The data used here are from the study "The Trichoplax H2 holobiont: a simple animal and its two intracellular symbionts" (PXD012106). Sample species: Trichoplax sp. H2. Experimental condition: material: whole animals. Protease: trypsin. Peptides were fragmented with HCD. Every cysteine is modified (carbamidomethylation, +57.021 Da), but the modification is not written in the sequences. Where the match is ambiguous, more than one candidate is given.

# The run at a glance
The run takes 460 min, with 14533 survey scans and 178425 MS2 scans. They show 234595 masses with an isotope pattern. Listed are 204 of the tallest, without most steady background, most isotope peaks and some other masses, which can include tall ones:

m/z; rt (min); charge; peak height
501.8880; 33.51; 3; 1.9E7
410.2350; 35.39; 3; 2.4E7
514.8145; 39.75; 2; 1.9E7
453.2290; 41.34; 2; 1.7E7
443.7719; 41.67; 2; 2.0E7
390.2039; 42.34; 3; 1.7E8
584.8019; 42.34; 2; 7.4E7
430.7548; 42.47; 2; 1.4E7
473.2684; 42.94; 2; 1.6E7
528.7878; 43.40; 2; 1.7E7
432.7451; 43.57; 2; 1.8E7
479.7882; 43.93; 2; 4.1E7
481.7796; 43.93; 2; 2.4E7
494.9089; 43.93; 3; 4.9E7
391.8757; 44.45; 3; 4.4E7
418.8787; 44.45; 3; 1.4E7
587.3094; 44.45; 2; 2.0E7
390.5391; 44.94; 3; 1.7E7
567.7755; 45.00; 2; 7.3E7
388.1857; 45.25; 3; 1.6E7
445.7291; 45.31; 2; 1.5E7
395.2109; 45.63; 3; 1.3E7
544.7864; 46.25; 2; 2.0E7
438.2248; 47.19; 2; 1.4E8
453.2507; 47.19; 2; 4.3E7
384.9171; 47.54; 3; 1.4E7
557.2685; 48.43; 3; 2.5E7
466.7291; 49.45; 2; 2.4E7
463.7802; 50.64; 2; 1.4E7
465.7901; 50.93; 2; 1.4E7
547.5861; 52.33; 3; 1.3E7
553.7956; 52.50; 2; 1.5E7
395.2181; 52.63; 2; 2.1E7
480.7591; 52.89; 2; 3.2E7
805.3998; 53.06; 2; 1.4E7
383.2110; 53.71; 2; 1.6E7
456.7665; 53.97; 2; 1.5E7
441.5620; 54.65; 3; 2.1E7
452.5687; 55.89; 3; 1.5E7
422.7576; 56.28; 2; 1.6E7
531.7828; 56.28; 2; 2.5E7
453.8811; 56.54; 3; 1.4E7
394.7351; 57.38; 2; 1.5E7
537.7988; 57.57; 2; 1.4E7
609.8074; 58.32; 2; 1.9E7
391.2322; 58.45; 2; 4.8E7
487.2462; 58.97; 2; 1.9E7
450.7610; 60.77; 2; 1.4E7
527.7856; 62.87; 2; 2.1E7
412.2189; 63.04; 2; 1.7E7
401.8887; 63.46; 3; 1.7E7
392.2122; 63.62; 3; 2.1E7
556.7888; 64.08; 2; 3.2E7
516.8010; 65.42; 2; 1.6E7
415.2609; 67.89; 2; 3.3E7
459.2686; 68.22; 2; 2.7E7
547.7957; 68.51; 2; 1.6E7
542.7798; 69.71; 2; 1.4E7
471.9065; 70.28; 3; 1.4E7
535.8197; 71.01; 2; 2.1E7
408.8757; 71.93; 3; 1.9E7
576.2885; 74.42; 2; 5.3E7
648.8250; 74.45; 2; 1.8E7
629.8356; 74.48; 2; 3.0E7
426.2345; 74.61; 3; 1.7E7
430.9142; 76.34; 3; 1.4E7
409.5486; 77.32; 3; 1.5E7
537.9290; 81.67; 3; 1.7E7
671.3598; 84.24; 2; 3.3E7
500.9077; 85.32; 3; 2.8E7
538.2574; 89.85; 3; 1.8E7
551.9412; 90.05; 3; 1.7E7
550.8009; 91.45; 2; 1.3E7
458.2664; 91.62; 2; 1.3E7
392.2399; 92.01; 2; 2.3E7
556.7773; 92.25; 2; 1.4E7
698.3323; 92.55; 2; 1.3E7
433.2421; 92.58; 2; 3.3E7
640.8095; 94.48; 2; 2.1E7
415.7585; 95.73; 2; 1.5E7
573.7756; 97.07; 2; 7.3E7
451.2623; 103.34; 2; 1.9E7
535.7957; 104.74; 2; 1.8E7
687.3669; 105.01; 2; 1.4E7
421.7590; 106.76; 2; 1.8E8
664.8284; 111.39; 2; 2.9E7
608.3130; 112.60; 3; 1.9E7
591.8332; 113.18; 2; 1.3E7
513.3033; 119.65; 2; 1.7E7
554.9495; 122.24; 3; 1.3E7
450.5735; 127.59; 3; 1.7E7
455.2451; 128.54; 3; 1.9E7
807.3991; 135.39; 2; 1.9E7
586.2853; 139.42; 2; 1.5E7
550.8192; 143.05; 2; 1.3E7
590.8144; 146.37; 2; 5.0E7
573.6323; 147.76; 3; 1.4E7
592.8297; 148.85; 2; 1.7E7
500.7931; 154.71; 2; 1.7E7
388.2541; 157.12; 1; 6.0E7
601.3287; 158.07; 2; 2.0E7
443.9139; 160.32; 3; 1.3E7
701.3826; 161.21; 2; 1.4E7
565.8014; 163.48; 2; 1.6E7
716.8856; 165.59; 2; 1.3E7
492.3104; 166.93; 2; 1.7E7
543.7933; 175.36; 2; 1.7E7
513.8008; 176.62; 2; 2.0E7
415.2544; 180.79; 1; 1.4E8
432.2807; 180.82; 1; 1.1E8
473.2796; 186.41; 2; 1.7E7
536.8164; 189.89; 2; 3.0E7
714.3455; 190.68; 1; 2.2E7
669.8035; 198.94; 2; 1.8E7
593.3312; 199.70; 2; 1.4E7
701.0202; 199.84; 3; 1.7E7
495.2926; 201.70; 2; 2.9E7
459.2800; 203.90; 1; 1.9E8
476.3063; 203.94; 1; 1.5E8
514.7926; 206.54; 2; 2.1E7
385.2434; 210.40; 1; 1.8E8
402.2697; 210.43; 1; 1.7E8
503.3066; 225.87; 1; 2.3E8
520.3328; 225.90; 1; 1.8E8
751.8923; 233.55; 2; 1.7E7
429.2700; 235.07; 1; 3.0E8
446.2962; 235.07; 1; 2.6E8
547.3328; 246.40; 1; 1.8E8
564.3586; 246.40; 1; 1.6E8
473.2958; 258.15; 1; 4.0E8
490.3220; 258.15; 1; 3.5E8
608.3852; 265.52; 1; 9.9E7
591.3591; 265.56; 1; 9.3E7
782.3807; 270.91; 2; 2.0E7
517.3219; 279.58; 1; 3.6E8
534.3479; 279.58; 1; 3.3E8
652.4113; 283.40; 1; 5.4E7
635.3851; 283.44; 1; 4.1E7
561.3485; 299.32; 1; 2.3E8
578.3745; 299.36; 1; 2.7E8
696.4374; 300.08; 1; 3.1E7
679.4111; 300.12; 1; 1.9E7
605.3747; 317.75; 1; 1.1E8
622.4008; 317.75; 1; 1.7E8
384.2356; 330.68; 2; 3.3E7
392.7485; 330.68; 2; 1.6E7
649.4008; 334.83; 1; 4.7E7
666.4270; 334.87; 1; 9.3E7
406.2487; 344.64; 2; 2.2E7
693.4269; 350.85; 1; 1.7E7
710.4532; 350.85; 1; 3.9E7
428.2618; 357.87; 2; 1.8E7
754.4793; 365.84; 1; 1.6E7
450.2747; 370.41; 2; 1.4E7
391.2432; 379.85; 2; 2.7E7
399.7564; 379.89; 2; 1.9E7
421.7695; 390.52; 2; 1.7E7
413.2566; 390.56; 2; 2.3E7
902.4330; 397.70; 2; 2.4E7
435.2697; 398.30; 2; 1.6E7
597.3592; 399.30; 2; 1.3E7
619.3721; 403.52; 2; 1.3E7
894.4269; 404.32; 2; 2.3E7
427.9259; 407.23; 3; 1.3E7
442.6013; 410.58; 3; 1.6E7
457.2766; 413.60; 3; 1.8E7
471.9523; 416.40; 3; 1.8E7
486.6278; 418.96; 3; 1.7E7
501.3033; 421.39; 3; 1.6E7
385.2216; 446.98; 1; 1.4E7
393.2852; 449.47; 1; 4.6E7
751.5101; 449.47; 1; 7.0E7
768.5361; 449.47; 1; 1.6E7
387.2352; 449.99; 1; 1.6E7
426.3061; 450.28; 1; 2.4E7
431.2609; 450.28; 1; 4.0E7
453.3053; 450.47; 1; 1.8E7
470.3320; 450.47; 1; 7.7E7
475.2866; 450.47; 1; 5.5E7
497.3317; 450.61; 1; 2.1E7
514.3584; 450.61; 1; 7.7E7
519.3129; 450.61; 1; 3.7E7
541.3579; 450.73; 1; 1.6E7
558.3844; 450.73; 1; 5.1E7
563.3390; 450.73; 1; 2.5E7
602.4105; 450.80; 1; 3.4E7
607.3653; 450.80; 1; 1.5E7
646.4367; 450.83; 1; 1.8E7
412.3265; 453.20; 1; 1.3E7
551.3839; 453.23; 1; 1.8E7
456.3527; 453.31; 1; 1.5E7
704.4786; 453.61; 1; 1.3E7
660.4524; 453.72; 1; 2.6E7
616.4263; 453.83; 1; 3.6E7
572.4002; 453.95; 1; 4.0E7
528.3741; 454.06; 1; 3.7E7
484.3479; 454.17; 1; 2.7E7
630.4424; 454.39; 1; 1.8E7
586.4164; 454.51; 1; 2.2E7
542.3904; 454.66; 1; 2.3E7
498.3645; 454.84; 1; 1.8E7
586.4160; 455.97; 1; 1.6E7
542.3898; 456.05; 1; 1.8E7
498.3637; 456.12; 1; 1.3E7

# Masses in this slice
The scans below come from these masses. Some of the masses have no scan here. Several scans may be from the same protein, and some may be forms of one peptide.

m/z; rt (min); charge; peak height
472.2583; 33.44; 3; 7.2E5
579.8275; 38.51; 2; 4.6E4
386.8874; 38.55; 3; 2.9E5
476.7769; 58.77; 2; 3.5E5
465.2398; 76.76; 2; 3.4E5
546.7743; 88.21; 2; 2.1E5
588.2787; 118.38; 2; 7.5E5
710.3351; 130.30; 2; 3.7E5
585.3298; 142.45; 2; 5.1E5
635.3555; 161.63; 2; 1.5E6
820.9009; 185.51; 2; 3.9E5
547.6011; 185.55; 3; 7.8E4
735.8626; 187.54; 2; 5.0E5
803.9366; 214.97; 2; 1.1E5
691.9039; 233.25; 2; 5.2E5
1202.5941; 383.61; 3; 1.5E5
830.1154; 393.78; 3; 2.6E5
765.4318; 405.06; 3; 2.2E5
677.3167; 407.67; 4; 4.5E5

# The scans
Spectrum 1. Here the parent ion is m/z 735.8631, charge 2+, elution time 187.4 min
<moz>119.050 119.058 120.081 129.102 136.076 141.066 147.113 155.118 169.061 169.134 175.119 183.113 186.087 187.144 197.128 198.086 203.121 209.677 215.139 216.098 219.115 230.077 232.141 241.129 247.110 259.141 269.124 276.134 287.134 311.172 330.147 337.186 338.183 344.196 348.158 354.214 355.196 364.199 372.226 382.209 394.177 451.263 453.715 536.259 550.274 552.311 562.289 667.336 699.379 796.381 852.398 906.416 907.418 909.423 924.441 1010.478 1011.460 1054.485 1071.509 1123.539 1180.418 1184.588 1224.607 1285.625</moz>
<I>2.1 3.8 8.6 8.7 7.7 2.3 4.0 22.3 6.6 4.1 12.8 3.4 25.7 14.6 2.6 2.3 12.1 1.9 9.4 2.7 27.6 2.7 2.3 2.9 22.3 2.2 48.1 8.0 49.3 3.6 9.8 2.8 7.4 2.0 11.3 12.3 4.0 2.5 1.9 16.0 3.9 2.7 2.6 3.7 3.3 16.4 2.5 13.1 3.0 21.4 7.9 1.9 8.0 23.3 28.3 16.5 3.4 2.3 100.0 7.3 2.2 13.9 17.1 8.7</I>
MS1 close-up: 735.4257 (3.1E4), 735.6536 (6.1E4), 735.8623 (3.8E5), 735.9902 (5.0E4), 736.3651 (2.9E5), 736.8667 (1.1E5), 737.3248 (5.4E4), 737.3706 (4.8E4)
Best match: ANTIFQEDTIYR
Conf.: 99%
Source protein: Acetyl-CoA carboxylase (TRIADDRAFT_22916, B3RSH2, Trichoplax adhaerens)
Assigned peaks:
imm F	120.081
imm Y	136.076
b(2)-NH3	169.061
y(1)	175.119
b(2)	186.087
int(TI-CO)	187.144
int(TI-H2O)	197.128
int(NT-H2O)	198.086
int(TI)	215.139
int(NT)	216.098
a(3)	259.141
b(3)-H2O	269.124
int(FQ)	276.134
b(3)	287.134
y(2)	338.183
b(4)-H2O	382.209
y(3)	451.263
y(7)-H2O^2+	453.715
y(8)^2+	536.259
y(4)	552.311
y(5)	667.336
y(6)	796.381
y(7)-H2O	906.416
y(7)-NH3	907.418
y(7)	924.441
y(8)-NH3	1054.485
y(8)	1071.509
y(9)	1184.588
y(10)	1285.625

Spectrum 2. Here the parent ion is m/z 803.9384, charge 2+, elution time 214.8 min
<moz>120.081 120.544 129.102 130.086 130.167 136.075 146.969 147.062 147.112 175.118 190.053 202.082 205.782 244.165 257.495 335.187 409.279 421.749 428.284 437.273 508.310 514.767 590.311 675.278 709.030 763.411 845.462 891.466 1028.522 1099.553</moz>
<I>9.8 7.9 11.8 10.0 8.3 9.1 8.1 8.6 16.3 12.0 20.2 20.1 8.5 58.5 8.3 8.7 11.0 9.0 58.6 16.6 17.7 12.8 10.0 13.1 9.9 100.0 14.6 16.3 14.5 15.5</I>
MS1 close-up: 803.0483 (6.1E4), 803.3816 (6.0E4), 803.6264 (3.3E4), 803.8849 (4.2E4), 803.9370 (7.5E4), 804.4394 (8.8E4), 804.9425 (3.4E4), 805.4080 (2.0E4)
Best match: (-17.03)-QVLIAAHQPSYQLR
Conf.: 90%
Source protein: Acetyl-CoA carboxylase (TRIADDRAFT_22916, B3RSH2, Trichoplax adhaerens)
Assigned peaks:
imm Y	136.075
y(1)	175.118
a(4)	409.279
b(4)	437.273
b(5)	508.310
y(8)^2+	514.767
y(6)	763.411
y(7)	891.466
y(8)	1028.522
y(9)	1099.553

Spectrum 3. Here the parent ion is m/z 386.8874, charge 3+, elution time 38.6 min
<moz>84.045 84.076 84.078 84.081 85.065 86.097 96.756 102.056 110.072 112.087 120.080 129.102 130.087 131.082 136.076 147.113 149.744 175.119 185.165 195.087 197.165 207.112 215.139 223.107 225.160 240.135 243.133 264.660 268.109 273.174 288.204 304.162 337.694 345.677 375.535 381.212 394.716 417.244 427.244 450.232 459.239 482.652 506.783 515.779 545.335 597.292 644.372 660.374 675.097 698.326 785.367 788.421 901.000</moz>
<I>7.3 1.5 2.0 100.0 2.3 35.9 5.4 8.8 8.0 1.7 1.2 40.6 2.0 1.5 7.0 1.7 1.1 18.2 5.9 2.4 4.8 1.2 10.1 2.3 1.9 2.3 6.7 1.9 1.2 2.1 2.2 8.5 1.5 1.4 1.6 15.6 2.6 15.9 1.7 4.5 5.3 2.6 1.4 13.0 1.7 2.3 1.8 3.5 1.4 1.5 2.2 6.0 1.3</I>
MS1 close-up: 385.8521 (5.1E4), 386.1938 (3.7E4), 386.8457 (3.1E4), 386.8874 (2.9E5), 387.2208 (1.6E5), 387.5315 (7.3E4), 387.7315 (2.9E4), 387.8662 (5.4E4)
Best match: KLENEKLER
Conf.: 99%
Source protein: Acetyl-CoA carboxylase (TRIADDRAFT_22916, B3RSH2, Trichoplax adhaerens)
Assigned peaks:
imm E-H2O	84.045
imm K-NH3	84.081
imm L/I	86.097
imm E	102.056
imm R-NH3	112.087
y(1)	175.119
b(2)-NH3	225.160
y(4)-NH3^2+	264.660
y(4)^2+	273.174
y(2)	304.162
y(5)^2+	337.694
p-NH3^3+	381.212
y(6)^2+	394.716
y(3)	417.244
y(7)-H2O^2+	450.232
y(7)^2+	459.239
y(8)-H2O^2+	506.783
y(8)^2+	515.779
y(4)	545.335
b(5)-NH3	597.292
y(6)	788.421

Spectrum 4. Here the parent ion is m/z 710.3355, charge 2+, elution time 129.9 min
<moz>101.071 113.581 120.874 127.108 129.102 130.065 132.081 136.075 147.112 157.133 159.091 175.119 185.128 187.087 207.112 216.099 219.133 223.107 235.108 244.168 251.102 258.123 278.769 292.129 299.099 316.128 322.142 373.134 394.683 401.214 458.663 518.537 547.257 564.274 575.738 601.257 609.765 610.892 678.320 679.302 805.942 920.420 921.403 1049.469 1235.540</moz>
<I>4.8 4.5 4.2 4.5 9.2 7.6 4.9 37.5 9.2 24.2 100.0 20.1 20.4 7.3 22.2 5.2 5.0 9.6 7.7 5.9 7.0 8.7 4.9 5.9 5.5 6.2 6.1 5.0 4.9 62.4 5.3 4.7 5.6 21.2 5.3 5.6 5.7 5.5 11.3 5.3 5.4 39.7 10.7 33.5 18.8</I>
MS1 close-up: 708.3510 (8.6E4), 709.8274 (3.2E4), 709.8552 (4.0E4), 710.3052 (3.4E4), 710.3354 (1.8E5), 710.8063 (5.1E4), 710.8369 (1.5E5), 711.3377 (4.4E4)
Best match: IAWENQNYPER
Conf.: 99%
Source protein: Acetyl-CoA carboxylase (TRIADDRAFT_22916, B3RSH2, Trichoplax adhaerens)
Assigned peaks:
imm Q	101.071
imm Y	136.075
a(2)	157.133
imm W	159.091
y(1)	175.119
b(2)	185.128
int(AW)	258.123
int(WE)	316.128
y(6)-H2O^2+	394.683
y(3)	401.214
y(4)	564.274
y(9)-NH3^2+	609.765
y(5)	678.320
y(7)	920.420
y(8)	1049.469
y(9)	1235.540

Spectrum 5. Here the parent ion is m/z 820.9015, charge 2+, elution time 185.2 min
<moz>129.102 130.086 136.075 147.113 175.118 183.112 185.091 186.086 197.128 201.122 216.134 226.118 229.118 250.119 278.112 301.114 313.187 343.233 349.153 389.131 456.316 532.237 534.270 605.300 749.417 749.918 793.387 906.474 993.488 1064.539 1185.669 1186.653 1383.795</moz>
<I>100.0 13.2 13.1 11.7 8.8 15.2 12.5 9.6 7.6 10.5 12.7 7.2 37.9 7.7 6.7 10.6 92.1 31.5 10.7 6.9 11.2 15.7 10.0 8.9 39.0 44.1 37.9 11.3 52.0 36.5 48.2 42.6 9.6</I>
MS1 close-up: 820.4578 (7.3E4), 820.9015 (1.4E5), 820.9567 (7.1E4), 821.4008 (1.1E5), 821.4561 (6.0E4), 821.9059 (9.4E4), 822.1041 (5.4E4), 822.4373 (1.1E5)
Best match: LDANYASLSTACLNK
Conf.: 99%
Source protein: Acetyl-CoA carboxylase (TRIADDRAFT_22916, B3RSH2, Trichoplax adhaerens)
Assigned peaks:
y(1)-H2O	129.102
y(1)-NH3	130.086
imm Y	136.075
y(1)	147.113
a(2)	201.122
b(2)	229.118
int(DAN)	301.114
int(ANY)	349.153
y(4)	534.270
y(5)	605.300
y(7)	793.387
y(8)	906.474
y(10)	1064.539

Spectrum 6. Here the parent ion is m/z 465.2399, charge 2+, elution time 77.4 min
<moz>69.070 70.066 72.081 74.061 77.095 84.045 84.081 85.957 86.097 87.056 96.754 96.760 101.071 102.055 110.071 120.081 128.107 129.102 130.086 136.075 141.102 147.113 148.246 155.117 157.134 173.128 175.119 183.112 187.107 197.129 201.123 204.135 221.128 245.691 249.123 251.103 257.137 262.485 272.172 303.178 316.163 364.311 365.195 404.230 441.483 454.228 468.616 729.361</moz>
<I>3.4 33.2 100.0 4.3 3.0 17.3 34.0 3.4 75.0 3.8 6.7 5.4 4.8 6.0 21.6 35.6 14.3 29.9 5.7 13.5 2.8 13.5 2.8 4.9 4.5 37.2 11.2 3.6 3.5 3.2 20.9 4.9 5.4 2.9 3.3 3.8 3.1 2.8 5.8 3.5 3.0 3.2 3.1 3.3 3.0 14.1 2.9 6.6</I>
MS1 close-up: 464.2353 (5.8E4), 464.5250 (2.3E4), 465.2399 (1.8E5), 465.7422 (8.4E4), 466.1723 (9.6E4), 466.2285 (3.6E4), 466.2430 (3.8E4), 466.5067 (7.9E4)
Best match: VTFQSYGK
Conf.: 90%
Source protein: Acetyl-CoA carboxylase (TRIADDRAFT_22916, B3RSH2, Trichoplax adhaerens)
Assigned peaks:
imm V	72.081
imm T	74.061
imm Q-NH3	84.045
imm K-NH3	84.081
imm Q	101.071
imm F	120.081
y(1)-H2O	129.102
y(1)-NH3	130.086
imm Y	136.075
y(1)	147.113
a(2)	173.128
b(2)-H2O	183.112
y(2)-NH3	187.107
b(2)	201.123
y(2)	204.135
int(TF-CO)	221.128
int(TF)	249.123
int(SY)	251.103
y(4)	454.228
y(6)	729.361

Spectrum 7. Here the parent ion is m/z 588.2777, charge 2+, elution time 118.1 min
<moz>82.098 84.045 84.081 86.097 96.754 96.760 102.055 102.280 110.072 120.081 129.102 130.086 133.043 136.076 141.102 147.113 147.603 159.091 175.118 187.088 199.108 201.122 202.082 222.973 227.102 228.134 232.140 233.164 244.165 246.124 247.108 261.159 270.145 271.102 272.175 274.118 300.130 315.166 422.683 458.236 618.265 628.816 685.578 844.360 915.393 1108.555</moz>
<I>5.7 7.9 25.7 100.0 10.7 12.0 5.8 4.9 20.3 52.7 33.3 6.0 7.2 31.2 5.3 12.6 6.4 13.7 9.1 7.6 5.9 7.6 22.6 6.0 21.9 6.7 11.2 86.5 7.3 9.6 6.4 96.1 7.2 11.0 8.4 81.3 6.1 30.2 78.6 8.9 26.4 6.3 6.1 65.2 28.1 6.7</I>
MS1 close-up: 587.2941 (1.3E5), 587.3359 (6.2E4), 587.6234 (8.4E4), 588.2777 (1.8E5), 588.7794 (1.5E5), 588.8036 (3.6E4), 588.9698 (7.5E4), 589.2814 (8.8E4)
Best match: LFAPECPEGR
Conf.: 99%
Source protein: Acetyl-CoA carboxylase (TRIADDRAFT_22916, B3RSH2, Trichoplax adhaerens)
Assigned peaks:
imm E-H2O	84.045
imm L/I	86.097
imm E	102.055
imm F	120.081
imm C(cam)	133.043
y(1)	175.118
int(PE-CO)	199.108
int(PE)	227.102
y(2)	232.140
a(2)	233.164
b(2)	261.159
y(7)^2+	422.683
y(4)	458.236
y(5)	618.265
y(7)	844.360
y(8)	915.393

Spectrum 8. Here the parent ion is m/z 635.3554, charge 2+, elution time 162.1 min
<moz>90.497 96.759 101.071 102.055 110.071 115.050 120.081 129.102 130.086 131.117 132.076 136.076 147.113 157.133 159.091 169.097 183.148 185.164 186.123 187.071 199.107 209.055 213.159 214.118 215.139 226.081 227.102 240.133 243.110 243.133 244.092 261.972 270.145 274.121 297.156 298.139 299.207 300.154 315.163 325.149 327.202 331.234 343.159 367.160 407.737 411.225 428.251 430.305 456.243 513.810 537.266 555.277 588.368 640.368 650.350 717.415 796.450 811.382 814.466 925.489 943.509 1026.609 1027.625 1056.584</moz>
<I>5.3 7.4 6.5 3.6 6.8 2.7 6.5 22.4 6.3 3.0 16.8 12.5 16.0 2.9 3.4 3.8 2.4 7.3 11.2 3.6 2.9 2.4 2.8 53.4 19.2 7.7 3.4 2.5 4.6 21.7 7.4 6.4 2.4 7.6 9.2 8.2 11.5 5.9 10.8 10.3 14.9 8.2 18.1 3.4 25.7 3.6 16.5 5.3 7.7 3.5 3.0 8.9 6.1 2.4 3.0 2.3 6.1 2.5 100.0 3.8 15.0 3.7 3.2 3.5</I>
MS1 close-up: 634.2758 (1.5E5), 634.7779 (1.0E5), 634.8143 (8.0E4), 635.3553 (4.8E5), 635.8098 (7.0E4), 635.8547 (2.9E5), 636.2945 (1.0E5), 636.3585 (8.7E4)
Best match: GGVLEPEGTVAIK
Conf.: 99%
Source protein: Acetyl-CoA carboxylase (TRIADDRAFT_22916, B3RSH2, Trichoplax adhaerens)
Assigned peaks:
imm E	102.055
b(2)	115.050
y(1)-H2O	129.102
y(1)-NH3	130.086
y(1)	147.113
int(VL-CO)	185.164
a(3)	186.123
int(EG)	187.071
int(EP-CO)	199.107
int(VL)	213.159
b(3)	214.118
int(LE-CO)	215.139
int(EP)	227.102
int(LE)	243.133
a(4)	299.207
b(4)	327.202
y(3)	331.234
y(8)^2+	407.737
a(5)	428.251
y(4)	430.305
b(5)	456.243
int(PEGTVA)	555.277
y(6)	588.368
y(7)	717.415
y(8)-H2O	796.450
y(8)	814.466
y(9)-H2O	925.489
y(9)	943.509
y(10)	1056.584

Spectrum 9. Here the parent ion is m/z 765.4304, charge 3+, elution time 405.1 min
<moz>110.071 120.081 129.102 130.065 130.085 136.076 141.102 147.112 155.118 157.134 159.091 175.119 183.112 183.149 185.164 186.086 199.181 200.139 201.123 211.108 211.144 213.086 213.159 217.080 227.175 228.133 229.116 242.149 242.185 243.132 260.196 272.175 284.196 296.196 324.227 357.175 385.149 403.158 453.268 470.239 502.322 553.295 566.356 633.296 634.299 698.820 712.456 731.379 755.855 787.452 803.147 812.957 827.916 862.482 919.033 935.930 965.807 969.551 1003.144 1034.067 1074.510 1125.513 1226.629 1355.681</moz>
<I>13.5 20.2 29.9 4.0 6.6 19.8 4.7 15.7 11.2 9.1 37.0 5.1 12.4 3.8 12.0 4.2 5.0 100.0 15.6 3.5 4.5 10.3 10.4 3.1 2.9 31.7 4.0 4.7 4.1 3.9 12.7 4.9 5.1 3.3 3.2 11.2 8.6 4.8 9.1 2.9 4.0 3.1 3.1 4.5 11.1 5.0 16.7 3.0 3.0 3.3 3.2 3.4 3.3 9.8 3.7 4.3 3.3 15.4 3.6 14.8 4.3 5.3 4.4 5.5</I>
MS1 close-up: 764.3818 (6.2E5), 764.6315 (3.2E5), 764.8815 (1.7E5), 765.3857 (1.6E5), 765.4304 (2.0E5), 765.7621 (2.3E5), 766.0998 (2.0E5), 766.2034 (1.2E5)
Best match: NIETLVSCLRDPALPLLELK
Conf.: 90%
Source protein: Acetyl-CoA carboxylase (TRIADDRAFT_22916, B3RSH2, Trichoplax adhaerens)
Assigned peaks:
y(1)-H2O	129.102
y(1)-NH3	130.085
y(1)	147.112
int(LP-CO)	183.149
int(LV-CO)	185.164
int(LL-CO)	199.181
a(2)	200.139
b(2)-NH3	211.108
int(LP)	211.144
int(DP)	213.086
int(LV)	213.159
int(LL)	227.175
b(2)	228.133
y(2)-H2O	242.185
int(IE)	243.132
y(2)	260.196
int(LPL)	324.227
b(3)	357.175
int(PLLE)	453.268
y(4)	502.322
b(5)-H2O	553.295
int(PLLEL)	566.356
y(6)	712.456
y(14)^2+	812.957
y(15)^2+	862.482
y(16)^2+	919.033
y(17)^2+	969.551
y(18)^2+	1034.067

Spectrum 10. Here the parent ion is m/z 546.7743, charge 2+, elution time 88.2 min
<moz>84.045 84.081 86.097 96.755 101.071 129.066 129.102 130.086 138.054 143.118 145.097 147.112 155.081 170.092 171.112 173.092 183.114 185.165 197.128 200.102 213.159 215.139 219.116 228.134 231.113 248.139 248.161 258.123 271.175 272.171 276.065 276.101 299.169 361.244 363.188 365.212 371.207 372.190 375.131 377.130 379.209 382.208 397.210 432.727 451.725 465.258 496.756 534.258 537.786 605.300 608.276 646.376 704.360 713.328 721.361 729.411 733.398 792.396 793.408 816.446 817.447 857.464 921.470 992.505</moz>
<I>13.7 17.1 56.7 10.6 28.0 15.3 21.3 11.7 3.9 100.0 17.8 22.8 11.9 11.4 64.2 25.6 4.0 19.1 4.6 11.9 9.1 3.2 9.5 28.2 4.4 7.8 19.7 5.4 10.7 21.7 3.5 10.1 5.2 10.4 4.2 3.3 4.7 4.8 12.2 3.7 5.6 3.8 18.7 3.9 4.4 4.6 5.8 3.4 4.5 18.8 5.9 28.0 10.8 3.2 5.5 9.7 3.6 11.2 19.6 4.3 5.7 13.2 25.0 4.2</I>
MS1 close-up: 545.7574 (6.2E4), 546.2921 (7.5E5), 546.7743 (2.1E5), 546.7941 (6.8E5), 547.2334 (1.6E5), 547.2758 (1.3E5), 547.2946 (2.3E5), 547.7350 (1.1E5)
Best match: TAQAINDFGR
Conf.: 98%
Source protein: Acetyl-CoA carboxylase (TRIADDRAFT_22916, B3RSH2, Trichoplax adhaerens)
Assigned peaks:
imm Q-NH3	84.045
imm L/I	86.097
imm Q	101.071
a(2)	145.097
b(2)-H2O	155.081
b(2)	173.092
b(4)	372.190
y(3)	379.209
y(8)-H2O^2+	451.725
y(5)	608.276
y(6)	721.361
y(7)	792.396
Likely also present: VAGAM(+15.99)VGELTK, 2+, precursor 546.29. Ions: y(1) 147.112, b(2) 171.112, b(3) 228.134, y(2) 248.161, b(4) 299.169, y(3) 361.244, y(6) 646.376, y(7) 793.408, y(9) 921.470, y(10) 992.505

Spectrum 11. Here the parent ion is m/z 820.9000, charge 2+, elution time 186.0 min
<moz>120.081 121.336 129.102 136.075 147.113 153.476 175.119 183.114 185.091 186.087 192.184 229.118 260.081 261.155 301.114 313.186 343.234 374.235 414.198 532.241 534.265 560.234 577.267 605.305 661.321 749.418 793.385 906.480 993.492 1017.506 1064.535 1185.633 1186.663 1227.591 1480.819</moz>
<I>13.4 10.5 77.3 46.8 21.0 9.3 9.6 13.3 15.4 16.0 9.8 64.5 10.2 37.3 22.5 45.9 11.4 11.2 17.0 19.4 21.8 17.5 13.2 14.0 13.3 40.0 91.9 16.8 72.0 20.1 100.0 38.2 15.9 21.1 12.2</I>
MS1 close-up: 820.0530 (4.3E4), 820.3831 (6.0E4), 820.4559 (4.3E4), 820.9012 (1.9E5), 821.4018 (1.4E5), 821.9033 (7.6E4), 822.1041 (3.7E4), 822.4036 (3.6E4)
Same precursor as scan 5. The peaks in common include that scan's b(2), y(1), y(4), y(5), y(7), y(8) and y(10).
Best match: LDANYASLSTACLNK
Conf.: 99%
Source protein: Acetyl-CoA carboxylase (TRIADDRAFT_22916, B3RSH2, Trichoplax adhaerens)
Assigned peaks:
y(1)-H2O	129.102
imm Y	136.075
y(1)	147.113
int(AN)	186.087
b(2)	229.118
y(2)	261.155
int(DAN)	301.114
y(3)	374.235
b(4)	414.198
y(4)	534.265
b(5)-NH3	560.234
b(5)	577.267
y(5)	605.305
y(7)	793.385
y(8)	906.480
y(9)	993.492
y(10)	1064.535
y(11)	1227.591

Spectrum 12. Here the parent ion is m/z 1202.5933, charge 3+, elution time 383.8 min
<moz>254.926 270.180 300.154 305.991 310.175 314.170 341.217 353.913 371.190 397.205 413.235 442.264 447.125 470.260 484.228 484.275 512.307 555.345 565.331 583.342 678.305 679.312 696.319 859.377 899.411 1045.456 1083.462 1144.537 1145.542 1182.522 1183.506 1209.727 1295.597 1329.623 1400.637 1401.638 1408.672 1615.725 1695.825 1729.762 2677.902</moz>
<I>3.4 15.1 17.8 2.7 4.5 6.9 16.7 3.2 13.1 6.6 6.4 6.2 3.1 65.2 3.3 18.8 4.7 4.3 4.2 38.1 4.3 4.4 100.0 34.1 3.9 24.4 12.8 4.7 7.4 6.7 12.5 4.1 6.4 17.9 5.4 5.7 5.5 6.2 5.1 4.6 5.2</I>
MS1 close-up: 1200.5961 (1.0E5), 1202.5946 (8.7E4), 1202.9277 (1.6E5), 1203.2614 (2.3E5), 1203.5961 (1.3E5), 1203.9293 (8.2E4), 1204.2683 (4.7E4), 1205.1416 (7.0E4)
Best match: AVVAEIPADPANTESEAVILSQAGQVWYPDSSYK
Conf.: 90%
Source protein: Acetyl-CoA carboxylase (TRIADDRAFT_22916, B3RSH2, Trichoplax adhaerens)
Assigned peaks:
b(3)	270.180
int(VAE)	300.154
y(2)	310.175
int(AEI)	314.170
b(4)	341.217
y(3)	397.205
int(VAEI)	413.235
a(5)	442.264
b(5)	470.260
a(6)	555.345
b(6)-H2O	565.331
b(6)	583.342
y(6)-H2O	678.305
y(6)	696.319
y(7)	859.377
y(8)	1045.456
y(9)	1144.537
y(11)	1329.623
y(12)	1400.637
y(12) M+1	1401.638
y(14)	1615.725

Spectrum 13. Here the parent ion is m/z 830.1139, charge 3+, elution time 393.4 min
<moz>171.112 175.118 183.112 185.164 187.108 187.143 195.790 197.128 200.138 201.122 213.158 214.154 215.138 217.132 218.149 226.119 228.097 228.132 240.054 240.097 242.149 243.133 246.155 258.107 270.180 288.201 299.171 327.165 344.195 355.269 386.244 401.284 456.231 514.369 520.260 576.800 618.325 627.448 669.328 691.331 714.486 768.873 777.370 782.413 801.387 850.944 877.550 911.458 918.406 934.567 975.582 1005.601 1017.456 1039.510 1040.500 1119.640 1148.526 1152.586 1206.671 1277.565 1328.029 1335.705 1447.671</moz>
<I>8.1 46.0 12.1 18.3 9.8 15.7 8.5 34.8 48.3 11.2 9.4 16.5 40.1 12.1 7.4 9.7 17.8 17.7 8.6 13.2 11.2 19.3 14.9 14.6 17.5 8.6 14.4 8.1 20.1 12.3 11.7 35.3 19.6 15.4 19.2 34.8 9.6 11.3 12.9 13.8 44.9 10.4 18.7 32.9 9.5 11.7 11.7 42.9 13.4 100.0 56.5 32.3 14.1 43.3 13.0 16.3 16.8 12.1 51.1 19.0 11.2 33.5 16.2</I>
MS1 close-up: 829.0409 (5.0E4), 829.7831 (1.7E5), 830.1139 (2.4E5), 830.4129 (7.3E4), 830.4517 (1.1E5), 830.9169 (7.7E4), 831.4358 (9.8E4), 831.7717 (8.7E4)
Best match: IGAMTAIM(+15.99)IFSDLFRNFAAIIR as its M+1 isotope
Conf.: 50%
Next best: IGAM(+15.99)TAIMIFSDLFRNFAAIIR as its M+1 isotope, 10%
Source protein: Acetyl-CoA carboxylase (TRIADDRAFT_22916, B3RSH2, Trichoplax adhaerens), if the peptide is right
Assigned peaks under the best match:
b(2)	171.112
y(1)	175.118
a(3)	214.154
b(3)	242.149
y(2)	288.201
y(3)	401.284
b(5)-H2O	456.231
b(11)	1152.586

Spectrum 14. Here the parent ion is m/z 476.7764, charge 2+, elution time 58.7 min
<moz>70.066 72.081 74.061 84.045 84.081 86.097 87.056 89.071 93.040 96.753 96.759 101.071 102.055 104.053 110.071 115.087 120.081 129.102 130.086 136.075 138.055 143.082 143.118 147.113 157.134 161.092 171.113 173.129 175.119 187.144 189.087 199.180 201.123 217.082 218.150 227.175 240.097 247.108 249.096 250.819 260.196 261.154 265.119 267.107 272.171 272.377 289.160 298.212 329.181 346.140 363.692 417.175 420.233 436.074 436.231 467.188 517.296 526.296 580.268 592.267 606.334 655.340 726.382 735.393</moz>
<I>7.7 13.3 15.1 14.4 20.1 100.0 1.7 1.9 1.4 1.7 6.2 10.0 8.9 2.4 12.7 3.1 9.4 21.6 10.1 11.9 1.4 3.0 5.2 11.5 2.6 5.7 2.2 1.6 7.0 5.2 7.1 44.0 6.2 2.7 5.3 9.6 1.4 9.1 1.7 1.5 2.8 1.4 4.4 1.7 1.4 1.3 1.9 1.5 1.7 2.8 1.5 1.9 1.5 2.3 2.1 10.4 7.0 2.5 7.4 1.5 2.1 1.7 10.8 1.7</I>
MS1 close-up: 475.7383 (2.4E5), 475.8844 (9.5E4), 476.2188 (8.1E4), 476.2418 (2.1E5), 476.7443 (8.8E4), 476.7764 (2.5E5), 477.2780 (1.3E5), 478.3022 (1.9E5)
Best match: LLAEHEIK
Conf.: 99%
Source protein: Acetyl-CoA carboxylase (TRIADDRAFT_22916, B3RSH2, Trichoplax adhaerens)
Assigned peaks:
imm E-H2O	84.045
imm K-NH3	84.081
imm L/I	86.097
imm E	102.055
imm H	110.071
y(1)-H2O	129.102
y(1)-NH3	130.086
y(1)	147.113
a(2)	199.180
b(2)	227.175
int(EH-H2O)	249.096
y(2)	260.196
int(EH)	267.107
b(3)	298.212
y(6)^2+	363.692
y(7)^2+	420.233
int(AEHE)	467.188
y(4)	526.296
y(5)	655.340
y(6)	726.382

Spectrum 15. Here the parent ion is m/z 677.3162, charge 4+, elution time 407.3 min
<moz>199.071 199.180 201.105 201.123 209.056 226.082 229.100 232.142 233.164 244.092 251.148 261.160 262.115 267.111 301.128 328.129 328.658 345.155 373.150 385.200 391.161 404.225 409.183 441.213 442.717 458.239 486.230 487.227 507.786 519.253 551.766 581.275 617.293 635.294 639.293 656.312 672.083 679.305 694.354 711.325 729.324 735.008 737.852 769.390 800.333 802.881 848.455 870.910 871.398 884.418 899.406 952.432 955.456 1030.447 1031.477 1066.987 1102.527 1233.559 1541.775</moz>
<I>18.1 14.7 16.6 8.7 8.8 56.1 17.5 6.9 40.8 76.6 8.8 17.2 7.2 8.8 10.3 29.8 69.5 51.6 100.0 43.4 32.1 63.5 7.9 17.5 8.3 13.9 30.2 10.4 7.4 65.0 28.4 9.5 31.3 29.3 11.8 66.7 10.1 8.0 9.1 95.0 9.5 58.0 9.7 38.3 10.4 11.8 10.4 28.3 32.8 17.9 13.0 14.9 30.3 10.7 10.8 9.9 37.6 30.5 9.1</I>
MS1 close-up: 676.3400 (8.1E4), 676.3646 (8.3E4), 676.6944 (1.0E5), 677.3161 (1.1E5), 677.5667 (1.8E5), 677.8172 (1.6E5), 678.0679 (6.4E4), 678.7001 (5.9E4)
Best match: ENFLAPMYHEAAVMFADLHDTAGR
Conf.: 99%
Source protein: Acetyl-CoA carboxylase (TRIADDRAFT_22916, B3RSH2, Trichoplax adhaerens)
Assigned peaks:
int(PM-CO)	201.105
b(2)-H2O	226.082
int(PM)	229.100
y(2)	232.142
int(FL-CO)	233.164
b(2)	244.092
int(LH)	251.148
int(FL)	261.160
int(HE)	267.111
int(YH)	301.128
y(6)^2+	328.658
b(3)-H2O	373.150
y(7)^2+	385.200
b(3)	391.161
y(4)	404.225
int(HEAA)	409.183
y(8)^2+	442.717
b(4)-H2O	486.230
y(5)	519.253
y(10)^2+	551.766
y(11)^2+	617.293
y(17)^3+	635.294
y(6)-NH3	639.293
y(6)	656.312
b(12)-NH3^2+	679.305
y(19)^3+	711.325
y(20)^3+	735.008
y(14)^2+	737.852
y(7)	769.390
y(16)^2+	870.910
y(8)	884.418
y(17)^2+	952.432
y(9)	955.456
y(10)	1102.527
y(11)	1233.559

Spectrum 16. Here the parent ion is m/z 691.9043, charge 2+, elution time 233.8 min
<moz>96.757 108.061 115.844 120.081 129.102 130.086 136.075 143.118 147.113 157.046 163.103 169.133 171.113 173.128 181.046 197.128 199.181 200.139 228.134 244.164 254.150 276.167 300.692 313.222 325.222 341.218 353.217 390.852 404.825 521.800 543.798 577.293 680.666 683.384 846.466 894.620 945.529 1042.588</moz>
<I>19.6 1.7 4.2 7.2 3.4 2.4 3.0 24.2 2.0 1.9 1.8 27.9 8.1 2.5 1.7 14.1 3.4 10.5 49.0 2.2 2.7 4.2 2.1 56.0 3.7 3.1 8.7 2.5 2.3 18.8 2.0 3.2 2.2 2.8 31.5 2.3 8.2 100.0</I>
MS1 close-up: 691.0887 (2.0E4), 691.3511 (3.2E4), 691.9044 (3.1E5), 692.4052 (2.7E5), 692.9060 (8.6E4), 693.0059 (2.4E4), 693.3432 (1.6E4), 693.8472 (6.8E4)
Best match: LGGIPVGVITAETR
Conf.: 99%
Source protein: Acetyl-CoA carboxylase (TRIADDRAFT_22916, B3RSH2, Trichoplax adhaerens)
Assigned peaks:
a(2)	143.118
int(PV-CO)	169.133
b(2)	171.113
int(PV)	197.128
a(3)	200.139
b(3)	228.134
int(PVG)	254.150
y(2)	276.167
a(4)	313.222
b(4)	341.218
int(PVGV)	353.217
y(10)^2+	521.800
y(5)	577.293
p-NH3^2+	683.384
y(8)	846.466
y(9)	945.529
y(10)	1042.588

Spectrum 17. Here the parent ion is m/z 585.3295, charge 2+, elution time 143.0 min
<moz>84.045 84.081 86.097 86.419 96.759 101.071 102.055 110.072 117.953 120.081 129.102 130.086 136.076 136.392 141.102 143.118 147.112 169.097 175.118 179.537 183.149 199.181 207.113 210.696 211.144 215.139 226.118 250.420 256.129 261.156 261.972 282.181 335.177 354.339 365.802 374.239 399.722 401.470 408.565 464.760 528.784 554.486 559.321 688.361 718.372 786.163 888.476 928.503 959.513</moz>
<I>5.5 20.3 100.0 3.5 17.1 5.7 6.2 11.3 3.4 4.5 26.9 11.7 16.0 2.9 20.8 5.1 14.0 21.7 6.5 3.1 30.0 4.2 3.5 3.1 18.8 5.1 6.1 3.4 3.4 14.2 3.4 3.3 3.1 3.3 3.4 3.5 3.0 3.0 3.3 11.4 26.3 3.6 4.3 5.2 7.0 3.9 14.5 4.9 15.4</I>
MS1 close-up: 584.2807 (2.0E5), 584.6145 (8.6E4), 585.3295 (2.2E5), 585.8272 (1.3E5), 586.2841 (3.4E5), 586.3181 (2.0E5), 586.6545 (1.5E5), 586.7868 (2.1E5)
Best match: IPASIENAINK
Conf.: 99%
Source protein: Acetyl-CoA carboxylase (TRIADDRAFT_22916, B3RSH2, Trichoplax adhaerens)
Assigned peaks:
imm E-H2O	84.045
imm K-NH3	84.081
imm L/I	86.097
imm E	102.055
y(1)-H2O	129.102
y(1)-NH3	130.086
int(PA-CO)	141.102
y(1)	147.112
int(PA)	169.097
a(2)	183.149
b(2)	211.144
int(PAS)	256.129
y(2)	261.156
b(3)	282.181
y(3)	374.239
y(10)^2+	528.784
y(5)	559.321
y(6)	688.361
y(8)	888.476
y(9)	959.513

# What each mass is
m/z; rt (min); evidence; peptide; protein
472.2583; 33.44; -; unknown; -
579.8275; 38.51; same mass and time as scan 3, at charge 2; KLENEKLER; Acetyl-CoA carboxylase (B3RSH2)
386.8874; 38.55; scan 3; KLENEKLER; Acetyl-CoA carboxylase (B3RSH2)
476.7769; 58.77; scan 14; LLAEHEIK; Acetyl-CoA carboxylase (B3RSH2)
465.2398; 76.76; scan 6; VTFQSYGK; Acetyl-CoA carboxylase (B3RSH2)
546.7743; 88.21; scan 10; TAQAINDFGR; Acetyl-CoA carboxylase (B3RSH2)
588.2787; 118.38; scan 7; LFAPECPEGR; Acetyl-CoA carboxylase (B3RSH2)
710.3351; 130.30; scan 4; IAWENQNYPER; Acetyl-CoA carboxylase (B3RSH2)
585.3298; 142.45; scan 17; IPASIENAINK; Acetyl-CoA carboxylase (B3RSH2)
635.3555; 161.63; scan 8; GGVLEPEGTVAIK; Acetyl-CoA carboxylase (B3RSH2)
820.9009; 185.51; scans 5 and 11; LDANYASLSTACLNK; Acetyl-CoA carboxylase (B3RSH2)
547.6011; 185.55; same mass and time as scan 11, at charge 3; LDANYASLSTACLNK; Acetyl-CoA carboxylase (B3RSH2)
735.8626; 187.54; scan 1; ANTIFQEDTIYR; Acetyl-CoA carboxylase (B3RSH2)
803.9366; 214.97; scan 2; (-17.03)-QVLIAAHQPSYQLR; Acetyl-CoA carboxylase (B3RSH2)
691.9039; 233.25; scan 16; LGGIPVGVITAETR; Acetyl-CoA carboxylase (B3RSH2)
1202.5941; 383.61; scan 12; AVVAEIPADPANTESEAVILSQAGQVWYPDSSYK; Acetyl-CoA carboxylase (B3RSH2)
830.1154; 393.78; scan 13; IGAMTAIM(+15.99)IFSDLFRNFAAIIR as its M+1 isotope (only a guess); Acetyl-CoA carboxylase (B3RSH2), if the peptide is right
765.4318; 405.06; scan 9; NIETLVSCLRDPALPLLELK; Acetyl-CoA carboxylase (B3RSH2)
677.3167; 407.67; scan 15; ENFLAPMYHEAAVMFADLHDTAGR; Acetyl-CoA carboxylase (B3RSH2)

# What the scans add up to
- Scans 1, 2, 3, 4, 5, 6, 7, 8, 9, 10, 11, 12, 14, 15, 16 and 17: 15 peptides of Acetyl-CoA carboxylase (TRIADDRAFT_22916, B3RSH2, Trichoplax adhaerens). These scans cover residues 793-812, 822-832, 995-1008, 1249-1260, 1445-1452, 1553-1562, 1623-1633, 1860-1917, 1997-2009, 2022-2036, 2045-2077 and 2104-2111 of its 2119 residues. Scan 13 may belong here too.